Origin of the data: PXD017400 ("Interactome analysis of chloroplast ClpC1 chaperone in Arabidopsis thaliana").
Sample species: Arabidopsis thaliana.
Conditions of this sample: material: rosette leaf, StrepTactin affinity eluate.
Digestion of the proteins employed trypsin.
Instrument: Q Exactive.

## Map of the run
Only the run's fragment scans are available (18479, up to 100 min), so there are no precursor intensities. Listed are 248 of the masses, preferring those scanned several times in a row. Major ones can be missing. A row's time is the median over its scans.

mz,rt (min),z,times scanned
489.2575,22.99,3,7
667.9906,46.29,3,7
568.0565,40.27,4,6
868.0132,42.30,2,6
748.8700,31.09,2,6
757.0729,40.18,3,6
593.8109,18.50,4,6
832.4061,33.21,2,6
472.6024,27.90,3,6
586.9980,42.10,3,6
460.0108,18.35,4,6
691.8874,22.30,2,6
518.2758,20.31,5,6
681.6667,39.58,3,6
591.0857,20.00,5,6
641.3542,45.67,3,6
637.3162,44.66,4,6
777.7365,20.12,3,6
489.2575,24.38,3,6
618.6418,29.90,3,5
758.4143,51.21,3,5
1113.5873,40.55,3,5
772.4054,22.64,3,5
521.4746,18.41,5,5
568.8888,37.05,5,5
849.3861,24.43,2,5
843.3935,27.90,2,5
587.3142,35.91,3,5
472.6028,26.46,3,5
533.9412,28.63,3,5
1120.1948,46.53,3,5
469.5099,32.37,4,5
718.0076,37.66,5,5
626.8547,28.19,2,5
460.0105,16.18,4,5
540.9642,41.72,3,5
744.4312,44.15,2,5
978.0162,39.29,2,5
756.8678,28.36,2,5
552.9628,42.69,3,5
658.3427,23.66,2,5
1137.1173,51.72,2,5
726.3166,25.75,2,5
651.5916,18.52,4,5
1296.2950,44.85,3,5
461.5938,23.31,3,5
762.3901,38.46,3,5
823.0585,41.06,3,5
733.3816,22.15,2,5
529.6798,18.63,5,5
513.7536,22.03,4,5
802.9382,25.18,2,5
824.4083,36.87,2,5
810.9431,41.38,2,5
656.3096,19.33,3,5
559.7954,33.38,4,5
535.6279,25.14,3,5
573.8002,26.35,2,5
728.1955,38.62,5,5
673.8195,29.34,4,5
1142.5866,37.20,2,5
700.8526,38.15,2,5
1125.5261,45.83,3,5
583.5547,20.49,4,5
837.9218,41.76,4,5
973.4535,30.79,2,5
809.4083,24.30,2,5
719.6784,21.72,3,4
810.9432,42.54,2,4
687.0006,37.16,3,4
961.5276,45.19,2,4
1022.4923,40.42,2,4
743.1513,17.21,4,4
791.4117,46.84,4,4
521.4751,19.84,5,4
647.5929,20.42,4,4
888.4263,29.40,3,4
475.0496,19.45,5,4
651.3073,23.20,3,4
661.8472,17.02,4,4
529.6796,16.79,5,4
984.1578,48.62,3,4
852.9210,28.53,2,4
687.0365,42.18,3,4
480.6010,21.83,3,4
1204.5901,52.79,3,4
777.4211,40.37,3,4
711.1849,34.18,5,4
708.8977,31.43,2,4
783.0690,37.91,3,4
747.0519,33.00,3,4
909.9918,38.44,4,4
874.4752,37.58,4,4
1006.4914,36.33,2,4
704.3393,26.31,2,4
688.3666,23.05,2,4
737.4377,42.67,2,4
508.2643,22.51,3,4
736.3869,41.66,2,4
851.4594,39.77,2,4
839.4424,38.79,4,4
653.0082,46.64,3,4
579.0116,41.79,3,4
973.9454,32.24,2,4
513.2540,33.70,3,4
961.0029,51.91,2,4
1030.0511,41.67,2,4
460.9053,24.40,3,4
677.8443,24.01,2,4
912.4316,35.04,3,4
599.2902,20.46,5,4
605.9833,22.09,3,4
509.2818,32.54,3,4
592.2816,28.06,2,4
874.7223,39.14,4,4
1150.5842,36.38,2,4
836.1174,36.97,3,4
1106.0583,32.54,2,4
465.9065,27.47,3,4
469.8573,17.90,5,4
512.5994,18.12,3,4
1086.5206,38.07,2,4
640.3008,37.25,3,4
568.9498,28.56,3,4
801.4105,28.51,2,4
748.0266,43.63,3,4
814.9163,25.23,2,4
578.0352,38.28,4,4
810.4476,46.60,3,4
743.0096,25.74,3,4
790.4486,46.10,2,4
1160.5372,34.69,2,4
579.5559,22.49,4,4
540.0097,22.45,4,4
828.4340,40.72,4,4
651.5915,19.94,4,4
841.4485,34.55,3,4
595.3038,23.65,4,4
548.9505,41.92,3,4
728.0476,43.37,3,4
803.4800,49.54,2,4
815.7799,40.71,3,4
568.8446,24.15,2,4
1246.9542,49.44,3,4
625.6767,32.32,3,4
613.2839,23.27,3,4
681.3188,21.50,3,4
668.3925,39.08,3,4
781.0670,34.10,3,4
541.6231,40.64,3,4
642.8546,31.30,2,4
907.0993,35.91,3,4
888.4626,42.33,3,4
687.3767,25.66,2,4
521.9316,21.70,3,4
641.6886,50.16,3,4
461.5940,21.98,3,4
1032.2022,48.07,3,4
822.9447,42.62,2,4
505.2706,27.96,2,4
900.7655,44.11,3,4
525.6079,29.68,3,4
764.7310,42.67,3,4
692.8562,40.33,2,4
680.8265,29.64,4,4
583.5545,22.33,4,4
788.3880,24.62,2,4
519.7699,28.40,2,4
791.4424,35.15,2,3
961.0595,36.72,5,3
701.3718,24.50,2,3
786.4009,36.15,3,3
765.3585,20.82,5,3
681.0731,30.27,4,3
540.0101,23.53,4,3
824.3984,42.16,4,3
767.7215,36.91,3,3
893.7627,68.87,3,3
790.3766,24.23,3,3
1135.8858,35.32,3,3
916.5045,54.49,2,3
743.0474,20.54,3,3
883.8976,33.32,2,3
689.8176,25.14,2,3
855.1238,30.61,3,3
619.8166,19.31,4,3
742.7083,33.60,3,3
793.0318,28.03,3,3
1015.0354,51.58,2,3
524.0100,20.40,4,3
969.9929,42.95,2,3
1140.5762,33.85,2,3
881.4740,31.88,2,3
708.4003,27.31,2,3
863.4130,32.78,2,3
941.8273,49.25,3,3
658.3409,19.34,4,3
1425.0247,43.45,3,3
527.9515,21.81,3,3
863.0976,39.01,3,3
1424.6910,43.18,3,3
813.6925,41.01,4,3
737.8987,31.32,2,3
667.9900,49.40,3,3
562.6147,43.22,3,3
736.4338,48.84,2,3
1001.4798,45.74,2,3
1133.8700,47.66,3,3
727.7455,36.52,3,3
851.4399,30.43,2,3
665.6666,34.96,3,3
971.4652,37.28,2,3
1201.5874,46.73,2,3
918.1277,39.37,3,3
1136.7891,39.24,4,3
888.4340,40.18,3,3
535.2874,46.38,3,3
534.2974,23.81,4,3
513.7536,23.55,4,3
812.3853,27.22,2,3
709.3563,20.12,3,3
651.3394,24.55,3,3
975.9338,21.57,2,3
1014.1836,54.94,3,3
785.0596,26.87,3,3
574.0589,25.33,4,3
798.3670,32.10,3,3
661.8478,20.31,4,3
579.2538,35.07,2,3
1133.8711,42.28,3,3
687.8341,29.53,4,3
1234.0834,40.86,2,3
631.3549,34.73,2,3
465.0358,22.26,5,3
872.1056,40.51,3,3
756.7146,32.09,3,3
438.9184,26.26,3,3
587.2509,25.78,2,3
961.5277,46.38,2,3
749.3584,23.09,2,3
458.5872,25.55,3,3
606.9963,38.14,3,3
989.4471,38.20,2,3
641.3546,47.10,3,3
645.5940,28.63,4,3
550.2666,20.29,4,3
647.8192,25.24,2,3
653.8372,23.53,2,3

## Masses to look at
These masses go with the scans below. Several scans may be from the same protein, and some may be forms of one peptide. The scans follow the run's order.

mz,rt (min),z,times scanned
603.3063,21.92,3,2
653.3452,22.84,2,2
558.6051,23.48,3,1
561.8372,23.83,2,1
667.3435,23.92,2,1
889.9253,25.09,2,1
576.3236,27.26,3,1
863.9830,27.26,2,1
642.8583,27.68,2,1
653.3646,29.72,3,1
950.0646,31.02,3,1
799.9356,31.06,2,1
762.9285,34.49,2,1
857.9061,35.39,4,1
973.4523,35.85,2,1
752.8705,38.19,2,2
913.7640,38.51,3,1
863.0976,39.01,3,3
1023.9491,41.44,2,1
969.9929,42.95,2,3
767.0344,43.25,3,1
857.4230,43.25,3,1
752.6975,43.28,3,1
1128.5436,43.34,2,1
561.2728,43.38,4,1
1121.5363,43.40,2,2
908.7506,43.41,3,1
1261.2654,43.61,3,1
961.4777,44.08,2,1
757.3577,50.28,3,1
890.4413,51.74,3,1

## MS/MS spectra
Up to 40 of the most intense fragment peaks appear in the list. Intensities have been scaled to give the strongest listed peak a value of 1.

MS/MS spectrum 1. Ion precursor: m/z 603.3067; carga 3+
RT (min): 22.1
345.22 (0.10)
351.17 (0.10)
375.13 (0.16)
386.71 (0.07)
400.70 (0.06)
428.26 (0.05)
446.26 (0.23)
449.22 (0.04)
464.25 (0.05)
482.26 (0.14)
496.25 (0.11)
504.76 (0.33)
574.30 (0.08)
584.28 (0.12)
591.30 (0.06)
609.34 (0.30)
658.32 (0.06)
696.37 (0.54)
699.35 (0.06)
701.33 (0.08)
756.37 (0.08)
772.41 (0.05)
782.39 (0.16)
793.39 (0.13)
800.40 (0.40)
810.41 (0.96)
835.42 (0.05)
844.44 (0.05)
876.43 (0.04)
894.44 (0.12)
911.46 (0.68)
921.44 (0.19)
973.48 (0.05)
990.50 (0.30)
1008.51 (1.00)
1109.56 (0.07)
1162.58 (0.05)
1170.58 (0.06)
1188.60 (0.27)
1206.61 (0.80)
Peaks accounted for:
| m/z | ion |
|---|---|
| 345.22 | y3 |
| 609.34 | y5 |
| 696.37 | y6 |
| 810.41 | y7 |
| 911.46 | y8 |
| 1008.51 | y9 |
| 504.76 | y9++ |
| 1109.56 | y10 |
| 1206.61 | y11 |
| 375.13 | b3 |
| 699.35 | b6 |
| 800.40 | b7 |
| 400.70 | b7++ |
| 449.22 | b8++ |
| 428.26 | y4-H2O |
| 793.39 | y7-NH3 |
| 894.44 | y8-NH3 |
| 990.50 | y9-H2O |
| 496.25 | y9-NH3++ |
| 1188.60 | y11-H2O |
| 584.28 | b5-H2O |
| 782.39 | b7-H2O |
| 772.41 | a7 |
Candidate peptides:
1. C(cam)AE(me)KVPTPTNSYTGIR, probability 70%
2. C(cam)AEK(me)VPTPTNSYTGIR, probability 20%
Positional isomers that this scan does not fully resolve.
Protein: Catalase-3 (CAT3, Q42547)

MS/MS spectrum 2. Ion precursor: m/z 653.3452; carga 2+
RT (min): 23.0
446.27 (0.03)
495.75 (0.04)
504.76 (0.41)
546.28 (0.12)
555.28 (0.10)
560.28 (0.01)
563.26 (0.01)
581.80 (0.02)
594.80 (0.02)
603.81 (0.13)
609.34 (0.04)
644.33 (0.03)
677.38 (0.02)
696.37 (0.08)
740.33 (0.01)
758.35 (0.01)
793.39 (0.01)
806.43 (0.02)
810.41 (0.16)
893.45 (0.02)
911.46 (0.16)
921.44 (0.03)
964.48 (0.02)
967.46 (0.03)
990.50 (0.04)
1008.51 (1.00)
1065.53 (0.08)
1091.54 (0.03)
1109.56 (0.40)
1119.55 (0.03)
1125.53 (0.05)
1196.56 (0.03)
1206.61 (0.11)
Peaks accounted for:
| m/z | ion |
|---|---|
| 609.34 | y5 |
| 696.37 | y6 |
| 810.41 | y7 |
| 911.46 | y8 |
| 1008.51 | y9 |
| 504.76 | y9++ |
| 1109.56 | y10 |
| 555.28 | y10++ |
| 1206.61 | y11 |
| 603.81 | y11++ |
| 793.39 | y7-NH3 |
| 893.45 | y8-H2O |
| 990.50 | y9-H2O |
| 495.75 | y9-H2O++ |
| 546.28 | y10-H2O++ |
| 594.80 | y11-H2O++ |
| 644.33 | precursor-H2O++ |
Candidate peptides:
1. VPTPTNSYTGIR, probability 99%
Protein: Catalase-3 (CAT3, Q42547)

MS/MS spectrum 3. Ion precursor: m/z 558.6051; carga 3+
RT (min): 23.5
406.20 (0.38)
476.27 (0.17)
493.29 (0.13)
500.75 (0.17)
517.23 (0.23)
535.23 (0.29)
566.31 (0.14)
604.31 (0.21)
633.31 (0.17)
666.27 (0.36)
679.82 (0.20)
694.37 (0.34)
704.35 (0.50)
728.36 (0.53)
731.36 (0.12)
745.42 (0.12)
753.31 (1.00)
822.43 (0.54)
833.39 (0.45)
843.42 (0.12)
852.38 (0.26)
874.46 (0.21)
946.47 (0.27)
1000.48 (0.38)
Peaks accounted for:
| m/z | ion |
|---|---|
| 406.20 | y4 |
| 535.23 | y5 |
| 666.27 | y6 |
| 753.31 | y7 |
| 852.38 | y8 |
| 679.82 | y12++ |
| 728.36 | y13++ |
| 566.31 | b5 |
| 694.37 | b6 |
| 822.43 | b7 |
| 517.23 | y5-H2O |
| 476.27 | internal PHIQ |
Candidate peptides:
1. FAPHIQQVSMESN(deam)GK, probability 90%
Protein: Glucose-6-phosphate isomerase, cytosolic (PGIC, P34795)

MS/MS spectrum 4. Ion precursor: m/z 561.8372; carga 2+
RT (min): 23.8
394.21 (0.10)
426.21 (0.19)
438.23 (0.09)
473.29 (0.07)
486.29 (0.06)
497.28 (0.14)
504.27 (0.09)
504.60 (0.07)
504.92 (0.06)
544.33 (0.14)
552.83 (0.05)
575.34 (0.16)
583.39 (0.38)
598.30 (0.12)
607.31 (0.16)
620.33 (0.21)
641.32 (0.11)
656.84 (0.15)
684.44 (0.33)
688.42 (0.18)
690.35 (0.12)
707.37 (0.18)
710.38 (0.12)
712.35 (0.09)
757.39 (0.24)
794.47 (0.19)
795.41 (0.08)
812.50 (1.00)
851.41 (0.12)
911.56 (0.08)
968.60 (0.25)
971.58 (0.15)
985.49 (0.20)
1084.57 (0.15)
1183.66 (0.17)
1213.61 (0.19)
Peaks accounted for:
| m/z | ion |
|---|---|
| 583.39 | y5 |
| 684.44 | y6 |
| 812.50 | y7 |
| 911.56 | y8 |
| 968.60 | y9 |
| 552.83 | precursor-H2O++ |
Candidate peptides:
1. GPGVQTPVIVR, probability 99%
Protein: Catalase-1 (CAT1, Q96528)
Likely also present: GSKPKPDPSVLSIVEK/3 at m/z 560.99, with y5 575.34, y6 688.42, b7 710.38, y9 971.58, y11 1183.66

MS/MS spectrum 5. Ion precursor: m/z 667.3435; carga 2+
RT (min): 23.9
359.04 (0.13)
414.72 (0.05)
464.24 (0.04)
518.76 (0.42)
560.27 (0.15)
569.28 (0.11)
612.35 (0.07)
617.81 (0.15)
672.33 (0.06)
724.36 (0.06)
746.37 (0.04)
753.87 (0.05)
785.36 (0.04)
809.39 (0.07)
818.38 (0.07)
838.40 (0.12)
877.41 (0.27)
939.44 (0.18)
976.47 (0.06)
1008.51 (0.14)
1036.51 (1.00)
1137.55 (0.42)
Peaks accounted for:
| m/z | ion |
|---|---|
| 724.36 | y6 |
| 838.40 | y7 |
| 939.44 | y8 |
| 1036.51 | y9 |
| 518.76 | y9++ |
| 1137.55 | y10 |
| 569.28 | y10++ |
| 617.81 | y11++ |
| 560.27 | y10-H2O++ |
Candidate peptides:
1. VPTPTNS(fo)YTGIR, probability 50%
2. VPTPTNSYT(fo)GIR, probability 35%
Positional isomers that this scan does not fully resolve.
Protein: Catalase-3 (CAT3, Q42547)

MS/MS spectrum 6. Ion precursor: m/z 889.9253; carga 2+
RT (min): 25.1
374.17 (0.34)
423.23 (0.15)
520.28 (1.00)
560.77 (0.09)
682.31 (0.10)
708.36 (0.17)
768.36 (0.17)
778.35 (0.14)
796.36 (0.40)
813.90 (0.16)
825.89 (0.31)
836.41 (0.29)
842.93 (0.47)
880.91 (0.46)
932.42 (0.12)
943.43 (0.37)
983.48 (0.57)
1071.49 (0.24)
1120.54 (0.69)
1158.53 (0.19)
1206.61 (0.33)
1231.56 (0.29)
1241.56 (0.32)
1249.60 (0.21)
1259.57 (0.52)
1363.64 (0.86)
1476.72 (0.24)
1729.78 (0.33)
Peaks accounted for:
| m/z | ion |
|---|---|
| 423.23 | y3 |
| 520.28 | y4 |
| 708.36 | y6 |
| 836.41 | y7 |
| 983.48 | y8 |
| 1120.54 | y9 |
| 560.77 | y9++ |
| 1363.64 | y11 |
| 682.31 | y11++ |
| 1476.72 | y12 |
| 825.89 | y14++ |
| 796.36 | b8 |
| 943.43 | b9 |
| 1071.49 | b10 |
| 1158.53 | b11 |
| 1259.57 | b12 |
| 1231.56 | y10-NH3 |
| 778.35 | b8-H2O |
| 1241.56 | b12-H2O |
| 768.36 | a8 |
| 880.91 | precursor-H2O++ |
| 374.17 | internal PFE |
Candidate peptides:
1. GASSIDQHFQSTPFEK, probability 99%
Protein: Glucose-6-phosphate isomerase, cytosolic (PGIC, P34795)

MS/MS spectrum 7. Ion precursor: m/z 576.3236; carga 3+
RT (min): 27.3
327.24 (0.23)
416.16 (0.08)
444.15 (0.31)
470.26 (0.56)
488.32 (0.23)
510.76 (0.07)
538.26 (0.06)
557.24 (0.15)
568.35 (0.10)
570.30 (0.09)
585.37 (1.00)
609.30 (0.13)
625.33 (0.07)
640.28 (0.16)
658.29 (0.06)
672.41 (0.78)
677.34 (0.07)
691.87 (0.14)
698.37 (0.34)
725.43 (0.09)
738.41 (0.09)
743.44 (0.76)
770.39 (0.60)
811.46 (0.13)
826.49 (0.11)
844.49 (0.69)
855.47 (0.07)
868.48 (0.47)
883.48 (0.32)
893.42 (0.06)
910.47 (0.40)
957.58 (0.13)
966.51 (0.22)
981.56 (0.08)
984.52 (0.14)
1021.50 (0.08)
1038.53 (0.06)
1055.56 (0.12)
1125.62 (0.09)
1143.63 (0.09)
Peaks accounted for:
| m/z | ion |
|---|---|
| 488.32 | y4 |
| 585.37 | y5 |
| 672.41 | y6 |
| 743.44 | y7 |
| 844.49 | y8 |
| 957.58 | y9 |
| 1143.63 | y11 |
| 327.24 | b3 |
| 770.39 | b7 |
| 883.48 | b8 |
| 984.52 | b9 |
| 1055.56 | b10 |
| 568.35 | y5-NH3 |
| 725.43 | y7-H2O |
| 826.49 | y8-H2O |
| 1125.62 | y11-H2O |
| 691.87 | y13-H2O++ |
| 966.51 | b9-H2O |
| 1038.53 | b10-NH3 |
| 855.47 | a8 |
| 557.24 | internal PC(cam)GEL |
| 658.29 | internal PC(cam)GELT |
Candidate peptides:
1. KVVPC(cam)GELTASPSLLR, probability 99%
Protein: Endoglucanase 8 (CEL1, Q9CAC1)

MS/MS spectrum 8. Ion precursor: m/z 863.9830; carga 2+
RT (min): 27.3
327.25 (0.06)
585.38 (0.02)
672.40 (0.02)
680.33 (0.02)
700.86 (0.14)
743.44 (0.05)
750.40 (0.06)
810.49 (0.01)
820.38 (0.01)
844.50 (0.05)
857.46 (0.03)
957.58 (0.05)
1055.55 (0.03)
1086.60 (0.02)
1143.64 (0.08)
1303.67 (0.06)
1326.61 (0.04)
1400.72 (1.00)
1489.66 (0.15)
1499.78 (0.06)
The same neutral mass as scan 7, at another charge and at about the same time. The peaks in common include that scan's b10, y5, y6, y7, y8, y9 and y11.
Peaks accounted for:
| m/z | ion |
|---|---|
| 585.38 | y5 |
| 672.40 | y6 |
| 743.44 | y7 |
| 844.50 | y8 |
| 957.58 | y9 |
| 1086.60 | y10 |
| 1143.64 | y11 |
| 1303.67 | y12 |
| 1400.72 | y13 |
| 700.86 | y13++ |
| 1499.78 | y14 |
| 750.40 | y14++ |
| 1055.55 | b10 |
Candidate peptides:
1. KVVPC(cam)GELTASPSLLR, probability 99%
Protein: Endoglucanase 8 (CEL1, Q9CAC1)

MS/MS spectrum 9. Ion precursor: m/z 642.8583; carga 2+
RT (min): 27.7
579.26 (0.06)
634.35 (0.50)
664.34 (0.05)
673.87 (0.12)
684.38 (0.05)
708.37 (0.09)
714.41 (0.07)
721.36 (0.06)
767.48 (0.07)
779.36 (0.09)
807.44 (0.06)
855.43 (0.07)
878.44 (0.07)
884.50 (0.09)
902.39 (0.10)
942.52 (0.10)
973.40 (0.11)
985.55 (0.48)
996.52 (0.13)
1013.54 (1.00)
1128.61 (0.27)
Peaks accounted for:
| m/z | ion |
|---|---|
| 714.41 | y6 |
| 942.52 | y8 |
| 1128.61 | y9 |
| 684.38 | b5 |
| 884.50 | b7 |
| 1013.54 | b8 |
| 996.52 | b8-NH3 |
| 985.55 | a8 |
| 634.35 | precursor-NH3++ |
Candidate peptides:
1. RWVEILSEPR, probability 99%
Protein: Catalase-3 (CAT3, Q42547)

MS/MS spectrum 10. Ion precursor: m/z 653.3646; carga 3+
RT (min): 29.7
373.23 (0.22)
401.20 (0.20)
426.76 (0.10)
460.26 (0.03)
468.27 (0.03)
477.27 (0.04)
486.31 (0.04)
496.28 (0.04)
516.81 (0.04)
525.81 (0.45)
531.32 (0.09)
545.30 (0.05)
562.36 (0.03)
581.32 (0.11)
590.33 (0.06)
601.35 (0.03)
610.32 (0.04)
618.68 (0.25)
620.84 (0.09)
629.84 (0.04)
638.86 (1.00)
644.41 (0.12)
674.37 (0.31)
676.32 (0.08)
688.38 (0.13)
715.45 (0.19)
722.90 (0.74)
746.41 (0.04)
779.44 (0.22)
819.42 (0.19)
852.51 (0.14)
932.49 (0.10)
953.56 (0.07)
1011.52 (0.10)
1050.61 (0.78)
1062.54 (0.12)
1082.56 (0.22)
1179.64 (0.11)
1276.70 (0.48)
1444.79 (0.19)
Peaks accounted for:
| m/z | ion |
|---|---|
| 531.32 | y5 |
| 644.41 | y6 |
| 715.45 | y7 |
| 852.51 | y8 |
| 426.76 | y8++ |
| 953.56 | y9 |
| 477.27 | y9++ |
| 1050.61 | y10 |
| 525.81 | y10++ |
| 1179.64 | y11 |
| 590.33 | y11++ |
| 1276.70 | y12 |
| 638.86 | y12++ |
| 674.37 | y13++ |
| 1444.79 | y14 |
| 722.90 | y14++ |
| 401.20 | b4 |
| 779.44 | b8 |
| 468.27 | y9-H2O++ |
| 516.81 | y10-H2O++ |
| 581.32 | y11-H2O++ |
| 629.84 | y12-H2O++ |
| 496.28 | b5-H2O |
Candidate peptides:
1. TEGIIPAPEPTHAIAATIR, probability 99%
Protein: tryptophan synthase (AXX17_At5g35860, A0A178UFQ0)

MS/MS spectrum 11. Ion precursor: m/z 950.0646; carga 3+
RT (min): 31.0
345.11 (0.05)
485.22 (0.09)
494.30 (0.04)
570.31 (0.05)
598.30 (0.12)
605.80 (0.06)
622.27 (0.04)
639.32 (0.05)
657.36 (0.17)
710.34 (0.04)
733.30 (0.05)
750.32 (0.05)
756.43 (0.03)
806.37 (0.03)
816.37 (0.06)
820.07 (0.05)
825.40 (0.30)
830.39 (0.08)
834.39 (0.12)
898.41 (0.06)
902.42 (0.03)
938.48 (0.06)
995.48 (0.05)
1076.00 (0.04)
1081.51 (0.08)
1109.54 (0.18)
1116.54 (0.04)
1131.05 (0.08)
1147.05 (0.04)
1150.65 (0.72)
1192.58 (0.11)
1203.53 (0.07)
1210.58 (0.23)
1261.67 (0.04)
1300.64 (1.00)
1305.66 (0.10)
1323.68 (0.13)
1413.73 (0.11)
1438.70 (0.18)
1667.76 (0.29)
Peaks accounted for: nothing assigned
Candidate peptides: unknown

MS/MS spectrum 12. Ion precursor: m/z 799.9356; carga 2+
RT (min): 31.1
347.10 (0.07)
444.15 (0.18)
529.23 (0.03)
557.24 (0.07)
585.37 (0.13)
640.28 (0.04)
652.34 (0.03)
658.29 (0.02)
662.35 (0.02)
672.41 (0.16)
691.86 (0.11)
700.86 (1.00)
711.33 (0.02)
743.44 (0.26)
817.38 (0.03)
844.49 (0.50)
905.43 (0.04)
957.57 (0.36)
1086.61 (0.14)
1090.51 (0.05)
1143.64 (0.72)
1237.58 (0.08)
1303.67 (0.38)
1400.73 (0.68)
Relative to scan 7, this peptide measures about 128.09 Da lighter. Shared peaks include that scan's y5, y6, y7, y8, y9 and y11.
Peaks accounted for:
| m/z | ion |
|---|---|
| 585.37 | y5 |
| 672.41 | y6 |
| 743.44 | y7 |
| 844.49 | y8 |
| 957.57 | y9 |
| 1086.61 | y10 |
| 1143.64 | y11 |
| 1303.67 | y12 |
| 652.34 | y12++ |
| 1400.73 | y13 |
| 700.86 | y13++ |
| 691.86 | y13-H2O++ |
| 347.10 | internal C(cam)GE |
| 557.24 | internal PC(cam)GEL |
| 658.29 | internal PC(cam)GELT |
Candidate peptides:
1. VVPC(cam)GELTASPSLLR, probability 99%
Protein: Endoglucanase 8 (CEL1, Q9CAC1)

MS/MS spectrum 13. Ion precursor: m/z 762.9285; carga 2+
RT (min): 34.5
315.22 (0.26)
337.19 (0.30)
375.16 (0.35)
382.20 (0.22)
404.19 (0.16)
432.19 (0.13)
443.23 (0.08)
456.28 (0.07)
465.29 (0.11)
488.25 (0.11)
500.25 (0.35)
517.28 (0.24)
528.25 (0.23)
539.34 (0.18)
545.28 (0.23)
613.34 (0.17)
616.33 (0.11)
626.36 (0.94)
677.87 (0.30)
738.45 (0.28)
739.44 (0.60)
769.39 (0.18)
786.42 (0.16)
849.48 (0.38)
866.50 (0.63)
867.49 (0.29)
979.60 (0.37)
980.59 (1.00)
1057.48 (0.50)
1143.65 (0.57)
Peaks accounted for:
| m/z | ion |
|---|---|
| 626.36 | y6 |
| 739.44 | y7 |
| 867.49 | y8 |
| 980.59 | y9 |
| 1143.65 | y10 |
| 677.87 | y12++ |
| 545.28 | b5 |
| 786.42 | b7 |
| 528.25 | b5-NH3 |
| 769.39 | b7-NH3 |
| 517.28 | a5 |
| 488.25 | internal PNYL |
Candidate peptides:
1. LGPNYLQLPVN(deam)APK, probability 80%
Protein: Catalase-3 (CAT3, Q42547) (or a close relative), if the peptide is right

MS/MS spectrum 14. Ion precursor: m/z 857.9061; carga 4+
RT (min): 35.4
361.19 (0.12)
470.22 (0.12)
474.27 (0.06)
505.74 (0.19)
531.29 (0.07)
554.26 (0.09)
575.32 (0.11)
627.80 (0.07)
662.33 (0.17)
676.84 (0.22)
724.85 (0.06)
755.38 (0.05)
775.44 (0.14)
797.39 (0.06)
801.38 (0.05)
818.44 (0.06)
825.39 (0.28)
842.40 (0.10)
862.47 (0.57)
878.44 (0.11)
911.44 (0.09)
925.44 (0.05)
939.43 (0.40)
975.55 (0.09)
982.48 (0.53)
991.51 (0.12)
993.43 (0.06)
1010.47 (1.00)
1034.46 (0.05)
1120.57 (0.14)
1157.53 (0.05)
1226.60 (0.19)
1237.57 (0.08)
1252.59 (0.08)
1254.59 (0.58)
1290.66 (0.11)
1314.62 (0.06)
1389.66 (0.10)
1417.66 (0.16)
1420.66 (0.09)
Peaks accounted for: nothing assigned
Candidate peptides: no reliable match

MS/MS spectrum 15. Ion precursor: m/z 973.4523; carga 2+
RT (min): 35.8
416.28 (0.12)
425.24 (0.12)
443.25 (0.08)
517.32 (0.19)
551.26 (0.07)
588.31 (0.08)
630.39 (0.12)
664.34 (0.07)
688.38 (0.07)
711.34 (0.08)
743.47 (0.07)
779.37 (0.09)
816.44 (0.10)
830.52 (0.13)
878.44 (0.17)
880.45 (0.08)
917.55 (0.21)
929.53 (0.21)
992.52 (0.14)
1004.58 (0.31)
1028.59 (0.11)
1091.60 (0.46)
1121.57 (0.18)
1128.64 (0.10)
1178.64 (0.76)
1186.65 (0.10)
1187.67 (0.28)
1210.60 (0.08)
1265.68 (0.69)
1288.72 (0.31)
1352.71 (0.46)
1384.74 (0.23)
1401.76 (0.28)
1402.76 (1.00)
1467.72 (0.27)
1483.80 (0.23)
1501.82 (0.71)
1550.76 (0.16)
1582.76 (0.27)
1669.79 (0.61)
Peaks accounted for:
| m/z | ion |
|---|---|
| 517.32 | y5 |
| 630.39 | y6 |
| 743.47 | y7 |
| 830.52 | y8 |
| 917.55 | y9 |
| 1004.58 | y10 |
| 1091.60 | y11 |
| 1178.64 | y12 |
| 1265.68 | y13 |
| 1352.71 | y14 |
| 1467.72 | y15 |
| 1582.76 | y16 |
| 1669.79 | y17 |
Candidate peptides:
1. FESDDSSSSSSSLLSALAR, probability 99%
Protein: SET domain-containing protein (AN1_LOCUS2610, A0A654ECW4)

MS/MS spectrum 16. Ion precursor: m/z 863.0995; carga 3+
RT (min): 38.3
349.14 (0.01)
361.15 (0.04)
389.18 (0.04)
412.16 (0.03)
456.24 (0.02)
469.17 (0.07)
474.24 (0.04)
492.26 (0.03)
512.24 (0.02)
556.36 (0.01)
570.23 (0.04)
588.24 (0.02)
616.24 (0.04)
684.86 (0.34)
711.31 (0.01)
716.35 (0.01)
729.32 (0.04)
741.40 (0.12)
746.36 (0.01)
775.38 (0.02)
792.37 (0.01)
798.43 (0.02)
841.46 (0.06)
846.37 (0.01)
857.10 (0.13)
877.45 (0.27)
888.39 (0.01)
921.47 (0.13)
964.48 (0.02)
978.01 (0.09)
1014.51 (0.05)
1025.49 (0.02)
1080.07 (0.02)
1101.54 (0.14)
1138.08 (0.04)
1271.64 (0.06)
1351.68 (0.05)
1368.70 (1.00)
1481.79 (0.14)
Peaks accounted for:
| m/z | ion |
|---|---|
| 877.45 | y7 |
| 1014.51 | y8 |
| 1101.54 | y9 |
| 1271.64 | y11 |
| 1368.70 | y12 |
| 684.86 | y12++ |
| 1481.79 | y13 |
| 741.40 | y13++ |
| 841.46 | y15++ |
| 921.47 | y16++ |
| 978.01 | y17++ |
| 1080.07 | y19++ |
| 746.36 | b7 |
| 1351.68 | y12-NH3 |
| 469.17 | b5-NH3 |
| 616.24 | b6-NH3 |
| 729.32 | b7-NH3 |
| 857.10 | precursor-H2O+++ |
| 474.24 | internal IC(cam)SI |
Candidate peptides:
1. QNADGFIC(cam)SILPGISHPQVQYSR, probability 90%
Protein: Endoglucanase 8 (CEL1, Q9CAC1)

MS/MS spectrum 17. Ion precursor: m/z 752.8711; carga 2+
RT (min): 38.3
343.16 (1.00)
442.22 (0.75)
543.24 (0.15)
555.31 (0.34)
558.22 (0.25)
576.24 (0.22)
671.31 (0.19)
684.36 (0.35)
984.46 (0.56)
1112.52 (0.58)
Peaks accounted for: nothing assigned
Candidate peptides: not identified

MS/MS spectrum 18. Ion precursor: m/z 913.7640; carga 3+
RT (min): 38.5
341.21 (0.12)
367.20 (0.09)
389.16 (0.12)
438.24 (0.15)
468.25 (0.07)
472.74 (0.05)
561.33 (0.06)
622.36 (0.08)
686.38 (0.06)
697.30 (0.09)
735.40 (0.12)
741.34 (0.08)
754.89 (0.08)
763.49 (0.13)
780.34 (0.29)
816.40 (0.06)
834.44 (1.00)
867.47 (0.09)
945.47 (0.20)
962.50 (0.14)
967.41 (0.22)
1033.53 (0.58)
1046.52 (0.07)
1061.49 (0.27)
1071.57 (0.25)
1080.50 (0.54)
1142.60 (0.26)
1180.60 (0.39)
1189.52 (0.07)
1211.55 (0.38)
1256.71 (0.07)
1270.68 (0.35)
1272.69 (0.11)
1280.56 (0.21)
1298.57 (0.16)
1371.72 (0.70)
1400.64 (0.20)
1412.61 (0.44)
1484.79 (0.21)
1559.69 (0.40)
Peaks accounted for:
| m/z | ion |
|---|---|
| 438.24 | y4 |
| 622.36 | y6 |
| 834.44 | y8 |
| 962.50 | y9 |
| 1033.53 | y10 |
| 1180.60 | y11 |
| 967.41 | b9 |
| 1080.50 | b10 |
| 1211.55 | b11 |
| 1298.57 | b12 |
| 1412.61 | b13 |
| 1559.69 | b14 |
| 780.34 | b14++ |
| 945.47 | y9-NH3 |
| 472.74 | y9-H2O++ |
| 1280.56 | b12-H2O |
| 468.25 | internal PDALA |
Candidate peptides:
1. GEVVSNHDELMSNFFAQPDALAYGK, probability 99%
Protein: Glucose-6-phosphate isomerase, cytosolic (PGIC, P34795)

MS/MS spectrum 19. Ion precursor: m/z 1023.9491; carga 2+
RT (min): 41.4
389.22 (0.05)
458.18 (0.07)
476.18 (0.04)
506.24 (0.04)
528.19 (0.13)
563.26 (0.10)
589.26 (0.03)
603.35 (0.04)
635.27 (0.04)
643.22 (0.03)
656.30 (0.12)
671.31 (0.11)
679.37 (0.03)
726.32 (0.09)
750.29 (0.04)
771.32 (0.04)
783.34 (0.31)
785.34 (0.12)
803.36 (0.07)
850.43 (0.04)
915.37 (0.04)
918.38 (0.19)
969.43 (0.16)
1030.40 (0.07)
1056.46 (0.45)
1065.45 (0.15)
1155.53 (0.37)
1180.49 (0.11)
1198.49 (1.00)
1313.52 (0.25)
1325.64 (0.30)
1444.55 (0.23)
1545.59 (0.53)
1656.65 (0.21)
Peaks accounted for:
| m/z | ion |
|---|---|
| 671.31 | y5 |
| 915.37 | y7 |
| 1030.40 | y8 |
| 1198.49 | y10 |
| 1313.52 | y11 |
| 1444.55 | y12 |
| 1545.59 | y13 |
| 603.35 | b5 |
| 1180.49 | y10-H2O |
| 1656.65 | y14-NH3 |
| 476.18 | internal QTMD |
| 528.19 | internal PADED |
Candidate peptides:
1. LFIQTMDPADEDKFDFD, probability 90%
Protein: Catalase-3 (CAT3, Q42547)

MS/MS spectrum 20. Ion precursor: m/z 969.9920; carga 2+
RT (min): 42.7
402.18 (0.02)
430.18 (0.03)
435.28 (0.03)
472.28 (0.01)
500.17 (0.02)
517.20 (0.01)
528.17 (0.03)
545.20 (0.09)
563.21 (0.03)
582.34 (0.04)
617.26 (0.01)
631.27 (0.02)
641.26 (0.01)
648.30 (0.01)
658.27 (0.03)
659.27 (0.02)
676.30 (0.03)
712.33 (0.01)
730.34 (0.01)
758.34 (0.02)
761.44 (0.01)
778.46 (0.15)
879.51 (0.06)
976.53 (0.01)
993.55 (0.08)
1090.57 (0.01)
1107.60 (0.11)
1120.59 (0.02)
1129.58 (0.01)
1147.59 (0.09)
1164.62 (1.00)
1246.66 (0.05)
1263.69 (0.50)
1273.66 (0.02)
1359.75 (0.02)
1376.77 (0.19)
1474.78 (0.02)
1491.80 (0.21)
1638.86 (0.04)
Peaks accounted for:
| m/z | ion |
|---|---|
| 582.34 | y4 |
| 778.46 | y6 |
| 879.51 | y7 |
| 993.55 | y8 |
| 1107.60 | y9 |
| 1164.62 | y10 |
| 1263.69 | y11 |
| 1376.77 | y12 |
| 1491.80 | y13 |
| 1638.86 | y14 |
| 563.21 | b5 |
| 676.30 | b6 |
| 761.44 | y6-NH3 |
| 976.53 | y8-NH3 |
| 1090.57 | y9-NH3 |
| 1147.59 | y10-NH3 |
| 1246.66 | y11-NH3 |
| 1359.75 | y12-NH3 |
| 1474.78 | y13-NH3 |
| 545.20 | b5-H2O |
| 659.27 | b6-NH3 |
| 758.34 | b7-NH3 |
| 648.30 | a6 |
Candidate peptides:
1. EGNFDLVGNNTPVFFIR, probability 99%
Protein: Catalase-3 (CAT3, Q42547)

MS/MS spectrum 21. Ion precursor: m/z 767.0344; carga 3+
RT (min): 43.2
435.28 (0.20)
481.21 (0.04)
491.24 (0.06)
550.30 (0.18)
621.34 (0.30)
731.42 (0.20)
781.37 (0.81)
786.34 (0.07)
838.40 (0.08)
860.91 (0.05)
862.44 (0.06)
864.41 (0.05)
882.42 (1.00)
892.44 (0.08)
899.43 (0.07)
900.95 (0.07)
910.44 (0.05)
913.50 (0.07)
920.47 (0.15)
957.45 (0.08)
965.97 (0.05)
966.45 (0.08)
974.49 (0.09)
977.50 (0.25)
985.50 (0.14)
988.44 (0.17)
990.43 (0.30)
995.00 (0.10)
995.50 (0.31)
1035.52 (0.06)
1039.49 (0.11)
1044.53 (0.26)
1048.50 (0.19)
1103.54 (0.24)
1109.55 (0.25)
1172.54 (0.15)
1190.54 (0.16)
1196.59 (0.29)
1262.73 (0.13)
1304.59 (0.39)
Peaks accounted for:
| m/z | ion |
|---|---|
| 435.28 | y3 |
| 550.30 | y4 |
| 621.34 | y5 |
| 781.37 | y6 |
| 882.42 | y7 |
| 995.50 | y8 |
| 1109.55 | y9 |
| 1196.59 | y10 |
| 481.21 | b4 |
| 990.43 | b8 |
| 1190.54 | b10 |
| 1304.59 | b11 |
| 864.41 | y7-H2O |
| 977.50 | y8-H2O |
| 1039.49 | y17-NH3++ |
| 1172.54 | b10-H2O |
Candidate peptides:
1. GFFEVTH(cam)DISNLTC(cam)ADFLR, probability 45%
2. GFFEVTHD(cam)ISNLTC(cam)ADFLR, probability 25%
Positional isomers that this scan does not fully resolve.
Protein: Catalase-3 (CAT3, Q42547) (or a close relative), if the peptide is right

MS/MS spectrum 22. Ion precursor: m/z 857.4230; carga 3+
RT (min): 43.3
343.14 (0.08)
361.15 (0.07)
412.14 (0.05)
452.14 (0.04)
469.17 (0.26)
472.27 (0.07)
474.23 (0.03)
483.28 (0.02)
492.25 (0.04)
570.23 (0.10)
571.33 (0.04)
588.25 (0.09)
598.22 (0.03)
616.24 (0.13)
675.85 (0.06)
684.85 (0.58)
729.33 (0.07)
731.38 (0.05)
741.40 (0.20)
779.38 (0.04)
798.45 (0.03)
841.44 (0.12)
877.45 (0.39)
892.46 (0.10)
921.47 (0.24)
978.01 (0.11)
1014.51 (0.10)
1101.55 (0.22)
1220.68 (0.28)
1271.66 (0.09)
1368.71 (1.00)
Against scan 16, this peptide measures about 17.03 Da lighter. The peaks in common include that scan's y9, y11, y12, y12++, y13++, y15++, y16++ and y17++. Shifted by that mass: scan 16's b7 to 729.33.
Peaks accounted for:
| m/z | ion |
|---|---|
| 877.45 | y7 |
| 1014.51 | y8 |
| 1101.55 | y9 |
| 1271.66 | y11 |
| 1368.71 | y12 |
| 684.85 | y12++ |
| 741.40 | y13++ |
| 841.44 | y15++ |
| 921.47 | y16++ |
| 978.01 | y17++ |
| 412.14 | b4 |
| 469.17 | b5 |
| 616.24 | b6 |
| 729.33 | b7 |
| 675.85 | y12-H2O++ |
| 452.14 | b5-NH3 |
| 598.22 | b6-H2O |
| 343.14 | internal IC(cam)S-H2O |
| 361.15 | internal IC(cam)S |
| 492.25 | internal PGISH |
Candidate peptides:
1. (pyro)-QNADGFIC(cam)SILPGISHPQVQYSR, probability 99%
Protein: Endoglucanase 8 (CEL1, Q9CAC1)

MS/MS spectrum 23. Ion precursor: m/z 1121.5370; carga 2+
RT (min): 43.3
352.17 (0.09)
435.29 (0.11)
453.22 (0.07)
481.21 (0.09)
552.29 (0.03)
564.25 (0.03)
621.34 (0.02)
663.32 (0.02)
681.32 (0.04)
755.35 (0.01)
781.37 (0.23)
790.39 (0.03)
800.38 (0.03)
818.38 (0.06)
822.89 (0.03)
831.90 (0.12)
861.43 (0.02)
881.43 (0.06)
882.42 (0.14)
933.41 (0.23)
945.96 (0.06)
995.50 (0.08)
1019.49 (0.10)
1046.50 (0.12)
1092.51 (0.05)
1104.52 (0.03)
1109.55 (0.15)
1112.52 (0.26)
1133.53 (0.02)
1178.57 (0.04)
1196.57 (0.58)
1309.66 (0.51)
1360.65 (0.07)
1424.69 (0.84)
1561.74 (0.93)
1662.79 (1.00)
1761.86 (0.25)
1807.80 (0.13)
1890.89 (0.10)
Peaks accounted for:
| m/z | ion |
|---|---|
| 621.34 | y5 |
| 781.37 | y6 |
| 882.42 | y7 |
| 995.50 | y8 |
| 1109.55 | y9 |
| 1196.57 | y10 |
| 1309.66 | y11 |
| 1424.69 | y12 |
| 1561.74 | y13 |
| 1662.79 | y14 |
| 831.90 | y14++ |
| 1761.86 | y15 |
| 881.43 | y15++ |
| 1890.89 | y16 |
| 945.96 | y16++ |
| 1019.49 | y17++ |
| 352.17 | b3 |
| 481.21 | b4 |
| 681.32 | b6 |
| 818.38 | b7 |
| 933.41 | b8 |
| 1046.50 | b9 |
| 1133.53 | b10 |
| 1360.65 | b12 |
| 1807.80 | b16 |
| 1092.51 | y9-NH3 |
| 1178.57 | y10-H2O |
| 822.89 | y14-H2O++ |
| 663.32 | b6-H2O |
| 800.38 | b7-H2O |
| 790.39 | a7 |
| 1112.52 | precursor-H2O++ |
Candidate peptides:
1. GFFEVTHDISNLTC(cam)ADFLR, probability 99%
Protein: Catalase-3 (CAT3, Q42547) (or a close relative)

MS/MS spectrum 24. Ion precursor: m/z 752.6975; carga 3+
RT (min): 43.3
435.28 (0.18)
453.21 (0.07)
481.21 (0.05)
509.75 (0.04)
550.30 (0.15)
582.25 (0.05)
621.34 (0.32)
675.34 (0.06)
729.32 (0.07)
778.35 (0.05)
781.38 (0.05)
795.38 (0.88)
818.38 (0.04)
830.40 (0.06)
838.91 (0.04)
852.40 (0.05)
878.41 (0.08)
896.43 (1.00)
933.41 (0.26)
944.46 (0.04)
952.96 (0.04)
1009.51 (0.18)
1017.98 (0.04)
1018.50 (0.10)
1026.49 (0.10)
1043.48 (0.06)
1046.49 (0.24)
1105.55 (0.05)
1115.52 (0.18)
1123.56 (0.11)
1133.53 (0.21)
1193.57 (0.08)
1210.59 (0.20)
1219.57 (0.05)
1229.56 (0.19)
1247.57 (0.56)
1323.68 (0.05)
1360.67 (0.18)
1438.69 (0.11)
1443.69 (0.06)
Relative to scan 23, the neutral mass is about 14.01 Da heavier. The peaks in common include that scan's b4, b7, b8, b9, b10, b12 and y5. Moved by the same mass: scan 23's y6 to 795.38, y7 to 896.43, y8 to 1009.51, y9 to 1123.56, y10 to 1210.59.
Peaks accounted for:
| m/z | ion |
|---|---|
| 550.30 | y4 |
| 621.34 | y5 |
| 795.38 | y6 |
| 896.43 | y7 |
| 1009.51 | y8 |
| 1123.56 | y9 |
| 1210.59 | y10 |
| 1323.68 | y11 |
| 1438.69 | y12 |
| 838.91 | y14++ |
| 952.96 | y16++ |
| 1026.49 | y17++ |
| 481.21 | b4 |
| 818.38 | b7 |
| 933.41 | b8 |
| 1046.49 | b9 |
| 1133.53 | b10 |
| 1247.57 | b11 |
| 1360.67 | b12 |
| 778.35 | y6-NH3 |
| 878.41 | y7-H2O |
| 1105.55 | y9-H2O |
| 1193.57 | y10-NH3 |
| 830.40 | y14-NH3++ |
| 944.46 | y16-NH3++ |
| 1017.98 | y17-NH3++ |
| 1115.52 | b10-H2O |
| 1229.56 | b11-H2O |
| 1443.69 | b13-H2O |
| 453.21 | a4 |
| 1018.50 | a9 |
| 1219.57 | a11 |
Candidate peptides:
1. GFFEVTHDISNLTC(pam)ADFLR, probability 90%
Protein: Catalase-3 (CAT3, Q42547) (or a close relative)

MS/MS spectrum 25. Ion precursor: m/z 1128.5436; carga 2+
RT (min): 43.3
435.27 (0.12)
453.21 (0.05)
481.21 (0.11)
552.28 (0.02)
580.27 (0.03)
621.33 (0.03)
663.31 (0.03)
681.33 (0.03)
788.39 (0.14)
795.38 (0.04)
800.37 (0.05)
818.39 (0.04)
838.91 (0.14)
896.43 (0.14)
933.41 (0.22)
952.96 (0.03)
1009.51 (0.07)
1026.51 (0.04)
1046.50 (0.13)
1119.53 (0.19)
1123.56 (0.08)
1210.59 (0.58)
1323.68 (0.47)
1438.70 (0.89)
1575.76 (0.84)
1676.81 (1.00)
Same neutral mass as scan 24, at another charge and at about the same time. Recurring here: that scan's y8, y9, y10, y11, y12, y14++, y16++ and y17++.
Peaks accounted for:
| m/z | ion |
|---|---|
| 435.27 | y3 |
| 621.33 | y5 |
| 795.38 | y6 |
| 896.43 | y7 |
| 1009.51 | y8 |
| 1123.56 | y9 |
| 1210.59 | y10 |
| 1323.68 | y11 |
| 1438.70 | y12 |
| 1575.76 | y13 |
| 788.39 | y13++ |
| 1676.81 | y14 |
| 838.91 | y14++ |
| 952.96 | y16++ |
| 1026.51 | y17++ |
| 481.21 | b4 |
| 580.27 | b5 |
| 681.33 | b6 |
| 818.39 | b7 |
| 933.41 | b8 |
| 1046.50 | b9 |
| 663.31 | b6-H2O |
| 800.37 | b7-H2O |
| 453.21 | a4 |
| 552.28 | a5 |
| 1119.53 | precursor-H2O++ |
Candidate peptides:
1. GFFEVTHDISNLTC(pam)ADFLR, probability 75%
Protein: Catalase-3 (CAT3, Q42547) (or a close relative), if the peptide is right

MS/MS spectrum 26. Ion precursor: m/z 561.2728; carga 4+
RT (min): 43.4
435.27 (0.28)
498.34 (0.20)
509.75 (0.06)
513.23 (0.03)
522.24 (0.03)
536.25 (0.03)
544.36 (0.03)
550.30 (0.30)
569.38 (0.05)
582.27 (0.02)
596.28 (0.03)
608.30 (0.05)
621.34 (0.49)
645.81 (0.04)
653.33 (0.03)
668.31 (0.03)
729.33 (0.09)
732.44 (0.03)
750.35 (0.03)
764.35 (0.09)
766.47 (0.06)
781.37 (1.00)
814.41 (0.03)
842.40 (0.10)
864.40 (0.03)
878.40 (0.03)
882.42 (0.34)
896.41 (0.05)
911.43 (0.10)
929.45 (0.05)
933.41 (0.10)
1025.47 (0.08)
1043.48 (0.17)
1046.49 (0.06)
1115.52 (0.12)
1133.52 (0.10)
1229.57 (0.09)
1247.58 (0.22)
The same neutral mass as scan 23, in a different charge state and at about the same time. Recurring here: scan 23's b8, b9, b10, y5, y6 and y7.
Peaks accounted for:
| m/z | ion |
|---|---|
| 435.27 | y3 |
| 550.30 | y4 |
| 621.34 | y5 |
| 781.37 | y6 |
| 882.42 | y7 |
| 933.41 | b8 |
| 1046.49 | b9 |
| 1133.52 | b10 |
| 1247.58 | b11 |
| 764.35 | y6-NH3 |
| 864.40 | y7-H2O |
| 1115.52 | b10-H2O |
| 1229.57 | b11-H2O |
| 1025.47 | b18-H2O++ |
Candidate peptides:
1. GFFEVTHDISNLTC(cam)ADFLR, probability 99%
Protein: Catalase-3 (CAT3, Q42547) (or a close relative)

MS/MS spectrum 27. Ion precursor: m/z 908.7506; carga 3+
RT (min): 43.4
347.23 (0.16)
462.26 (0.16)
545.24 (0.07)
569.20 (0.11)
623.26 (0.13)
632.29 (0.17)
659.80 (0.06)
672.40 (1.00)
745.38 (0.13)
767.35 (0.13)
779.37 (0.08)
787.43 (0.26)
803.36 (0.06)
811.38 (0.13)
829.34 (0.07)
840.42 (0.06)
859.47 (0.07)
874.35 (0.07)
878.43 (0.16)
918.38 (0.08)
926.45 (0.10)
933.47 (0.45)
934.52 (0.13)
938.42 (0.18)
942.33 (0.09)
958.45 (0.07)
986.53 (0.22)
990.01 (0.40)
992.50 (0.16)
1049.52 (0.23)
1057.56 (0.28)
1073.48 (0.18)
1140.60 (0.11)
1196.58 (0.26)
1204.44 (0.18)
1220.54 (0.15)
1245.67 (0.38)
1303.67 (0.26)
Peaks accounted for:
| m/z | ion |
|---|---|
| 347.23 | y3 |
| 462.26 | y4 |
| 672.40 | y6 |
| 811.38 | y7 |
| 958.45 | y8 |
| 1073.48 | y9 |
| 1220.54 | y10 |
| 938.42 | y16++ |
Candidate peptides:
1. LFIQTMDPADEDKFDFDPLDVTK with an aluminium ion in place of three protons (+23.958 Da) (unlocalised), probability 40%
Protein: Catalase-3 (CAT3, Q42547), if the peptide is right

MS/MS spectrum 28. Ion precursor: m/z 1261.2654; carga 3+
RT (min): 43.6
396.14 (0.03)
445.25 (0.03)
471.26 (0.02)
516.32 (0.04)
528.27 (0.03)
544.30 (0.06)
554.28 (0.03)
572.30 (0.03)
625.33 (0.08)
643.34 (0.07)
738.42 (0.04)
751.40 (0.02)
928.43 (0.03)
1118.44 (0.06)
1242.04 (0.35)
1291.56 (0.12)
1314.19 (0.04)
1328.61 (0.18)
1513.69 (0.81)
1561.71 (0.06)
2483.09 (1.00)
Peaks accounted for:
| m/z | ion |
|---|---|
| 528.27 | y4 |
| 928.43 | y8 |
| 1328.61 | y12 |
| 2483.09 | y22 |
| 1242.04 | y22++ |
| 1291.56 | y23++ |
| 1513.69 | y27++ |
| 471.26 | b6 |
| 572.30 | b7 |
| 643.34 | b8 |
| 1561.71 | y28-NH3++ |
| 554.28 | b7-H2O |
| 625.33 | b8-H2O |
| 738.42 | b9-H2O |
Candidate peptides:
1. AITGGATALPLSFVPIDDGFEEDHPSTDTSPDYFAK, probability 90%
Protein: UDP-glycosyltransferase 74D1 (UGT74D1, Q9SKC5)

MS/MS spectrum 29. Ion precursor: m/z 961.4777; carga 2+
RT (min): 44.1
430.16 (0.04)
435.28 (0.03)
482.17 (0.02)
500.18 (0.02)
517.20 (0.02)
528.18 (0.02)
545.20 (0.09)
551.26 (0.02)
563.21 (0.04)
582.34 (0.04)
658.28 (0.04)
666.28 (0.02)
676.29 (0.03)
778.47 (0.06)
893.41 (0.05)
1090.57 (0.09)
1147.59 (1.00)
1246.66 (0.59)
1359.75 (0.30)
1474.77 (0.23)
Peaks accounted for:
| m/z | ion |
|---|---|
| 582.34 | y4 |
| 778.47 | y6 |
| 1090.57 | y9 |
| 1147.59 | y10 |
| 1246.66 | y11 |
| 1359.75 | y12 |
| 1474.77 | y13 |
| 563.21 | b5 |
| 676.29 | b6 |
| 545.20 | b5-H2O |
| 658.28 | b6-H2O |
Candidate peptides:
1. EGNFDLVGN(-nh3)NTPVFFIR, probability 20%
2. EGNFDLVGNN(-nh3)TPVFFIR, probability 20%
Positional isomers that this scan does not fully resolve.
Protein: Catalase-3 (CAT3, Q42547), if the peptide is right

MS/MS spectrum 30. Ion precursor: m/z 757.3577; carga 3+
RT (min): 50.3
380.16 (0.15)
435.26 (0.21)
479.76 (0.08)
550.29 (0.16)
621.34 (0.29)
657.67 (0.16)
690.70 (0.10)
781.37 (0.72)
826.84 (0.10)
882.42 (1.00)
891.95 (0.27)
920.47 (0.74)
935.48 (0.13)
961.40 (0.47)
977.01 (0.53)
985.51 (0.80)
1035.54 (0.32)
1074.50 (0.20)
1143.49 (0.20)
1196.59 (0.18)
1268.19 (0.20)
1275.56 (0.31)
Peaks accounted for:
| m/z | ion |
|---|---|
| 435.26 | y3 |
| 621.34 | y5 |
| 781.37 | y6 |
| 882.42 | y7 |
| 1196.59 | y10 |
| 380.16 | b3 |
| 961.40 | b8 |
| 1074.50 | b9 |
| 1275.56 | b11 |
| 1143.49 | b10-H2O |
Candidate peptides:
1. (fo)-GFFEVTHDISNLTC(cam)ADFLR, probability 30%
Protein: Catalase-3 (CAT3, Q42547) (or a close relative), if the peptide is right

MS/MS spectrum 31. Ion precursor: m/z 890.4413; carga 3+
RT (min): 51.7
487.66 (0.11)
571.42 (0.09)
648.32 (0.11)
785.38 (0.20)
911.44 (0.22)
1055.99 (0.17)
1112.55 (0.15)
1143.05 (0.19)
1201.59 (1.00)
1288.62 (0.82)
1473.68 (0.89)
Peaks accounted for:
| m/z | ion |
|---|---|
| 648.32 | y6 |
| 785.38 | y7 |
| 1201.59 | y11 |
| 1288.62 | y12 |
| 1473.68 | y14 |
Candidate peptides:
1. SSLVSDFLSFLNASPTAFHAVDESK, probability 60%
Protein: Aspartyl aminopeptidase-like protein (Q8LF32), if the peptide is right

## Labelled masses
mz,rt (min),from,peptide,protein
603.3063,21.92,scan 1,C(cam)AE(me)KVPTPTNSYTGIR (site uncertain),CAT3
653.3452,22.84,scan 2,VPTPTNSYTGIR,CAT3
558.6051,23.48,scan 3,FAPHIQQVSMESN(deam)GK,PGIC
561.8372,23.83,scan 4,GPGVQTPVIVR,CAT1
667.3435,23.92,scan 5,VPTPTNS(fo)YTGIR (site uncertain),CAT3
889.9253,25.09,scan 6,GASSIDQHFQSTPFEK,PGIC
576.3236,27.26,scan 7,KVVPC(cam)GELTASPSLLR,CEL1
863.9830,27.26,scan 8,KVVPC(cam)GELTASPSLLR,CEL1
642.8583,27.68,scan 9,RWVEILSEPR,CAT3
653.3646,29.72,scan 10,TEGIIPAPEPTHAIAATIR,tryptophan synthase (A0A178UFQ0)
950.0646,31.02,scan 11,unlabelled,-
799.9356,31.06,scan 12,VVPC(cam)GELTASPSLLR,CEL1
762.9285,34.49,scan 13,LGPNYLQLPVN(deam)APK (uncertain),"CAT3 (or a close relative), if the peptide is right"
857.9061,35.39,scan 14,unlabelled,-
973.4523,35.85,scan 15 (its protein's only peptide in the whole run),FESDDSSSSSSSLLSALAR,SET domain-containing protein (A0A654ECW4) (rests on one peptide)
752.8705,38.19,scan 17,unlabelled,-
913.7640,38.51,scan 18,GEVVSNHDELMSNFFAQPDALAYGK,PGIC
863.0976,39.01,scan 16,QNADGFIC(cam)SILPGISHPQVQYSR,CEL1
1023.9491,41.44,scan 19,LFIQTMDPADEDKFDFD,CAT3
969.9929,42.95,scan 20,EGNFDLVGNNTPVFFIR,CAT3
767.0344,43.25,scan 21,GFFEVTH(cam)DISNLTC(cam)ADFLR (only a guess),"CAT3 (or a close relative), if the peptide is right"
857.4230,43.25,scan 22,(pyro)-QNADGFIC(cam)SILPGISHPQVQYSR,CEL1
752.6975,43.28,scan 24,GFFEVTHDISNLTC(pam)ADFLR,CAT3 (or a close relative)
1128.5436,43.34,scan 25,GFFEVTHDISNLTC(pam)ADFLR (uncertain),"CAT3 (or a close relative), if the peptide is right"
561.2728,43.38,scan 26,GFFEVTHDISNLTC(cam)ADFLR,CAT3 (or a close relative)
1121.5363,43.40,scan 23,GFFEVTHDISNLTC(cam)ADFLR,CAT3 (or a close relative)
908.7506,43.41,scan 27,LFIQTMDPADEDKFDFDPLDVTK with an aluminium ion in place of three protons (+23.958 Da); the site is not settled (only a guess),"CAT3, if the peptide is right"
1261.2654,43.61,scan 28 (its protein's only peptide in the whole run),AITGGATALPLSFVPIDDGFEEDHPSTDTSPDYFAK,UGT74D1 (rests on one peptide)
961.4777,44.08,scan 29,EGNFDLVGN(-nh3)NTPVFFIR (only a guess),"CAT3, if the peptide is right"
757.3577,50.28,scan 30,(fo)-GFFEVTHDISNLTC(cam)ADFLR (only a guess),"CAT3 (or a close relative), if the peptide is right"
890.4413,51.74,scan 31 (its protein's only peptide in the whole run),SSLVSDFLSFLNASPTAFHAVDESK (uncertain),"Aspartyl aminopeptidase-like protein (Q8LF32), if the peptide is right (rests on one peptide)"

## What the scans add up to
- Scans 1, 2, 5, 9, 19, 20, 23, 24 and 26: 6 peptides of Catalase-3 (CAT3, Q42547). These scans cover residues 73-91, 130-146, 269-285, 402-417 and 449-458 of its 492 residues. 1 of the peptides could also come from a close relative. Scans 13, 21, 25, 27, 29 and 30 may belong here too.
- Scans 3, 6 and 18: 3 peptides of Glucose-6-phosphate isomerase, cytosolic (PGIC, P34795). These scans cover residues 302-317, 351-365 and 422-446 of its 560 residues.
- Scans 7, 8, 12, 16 and 22: 3 peptides of Endoglucanase 8 (CEL1, Q9CAC1). These scans cover residues 305-327 and 361-376 of its 492 residues.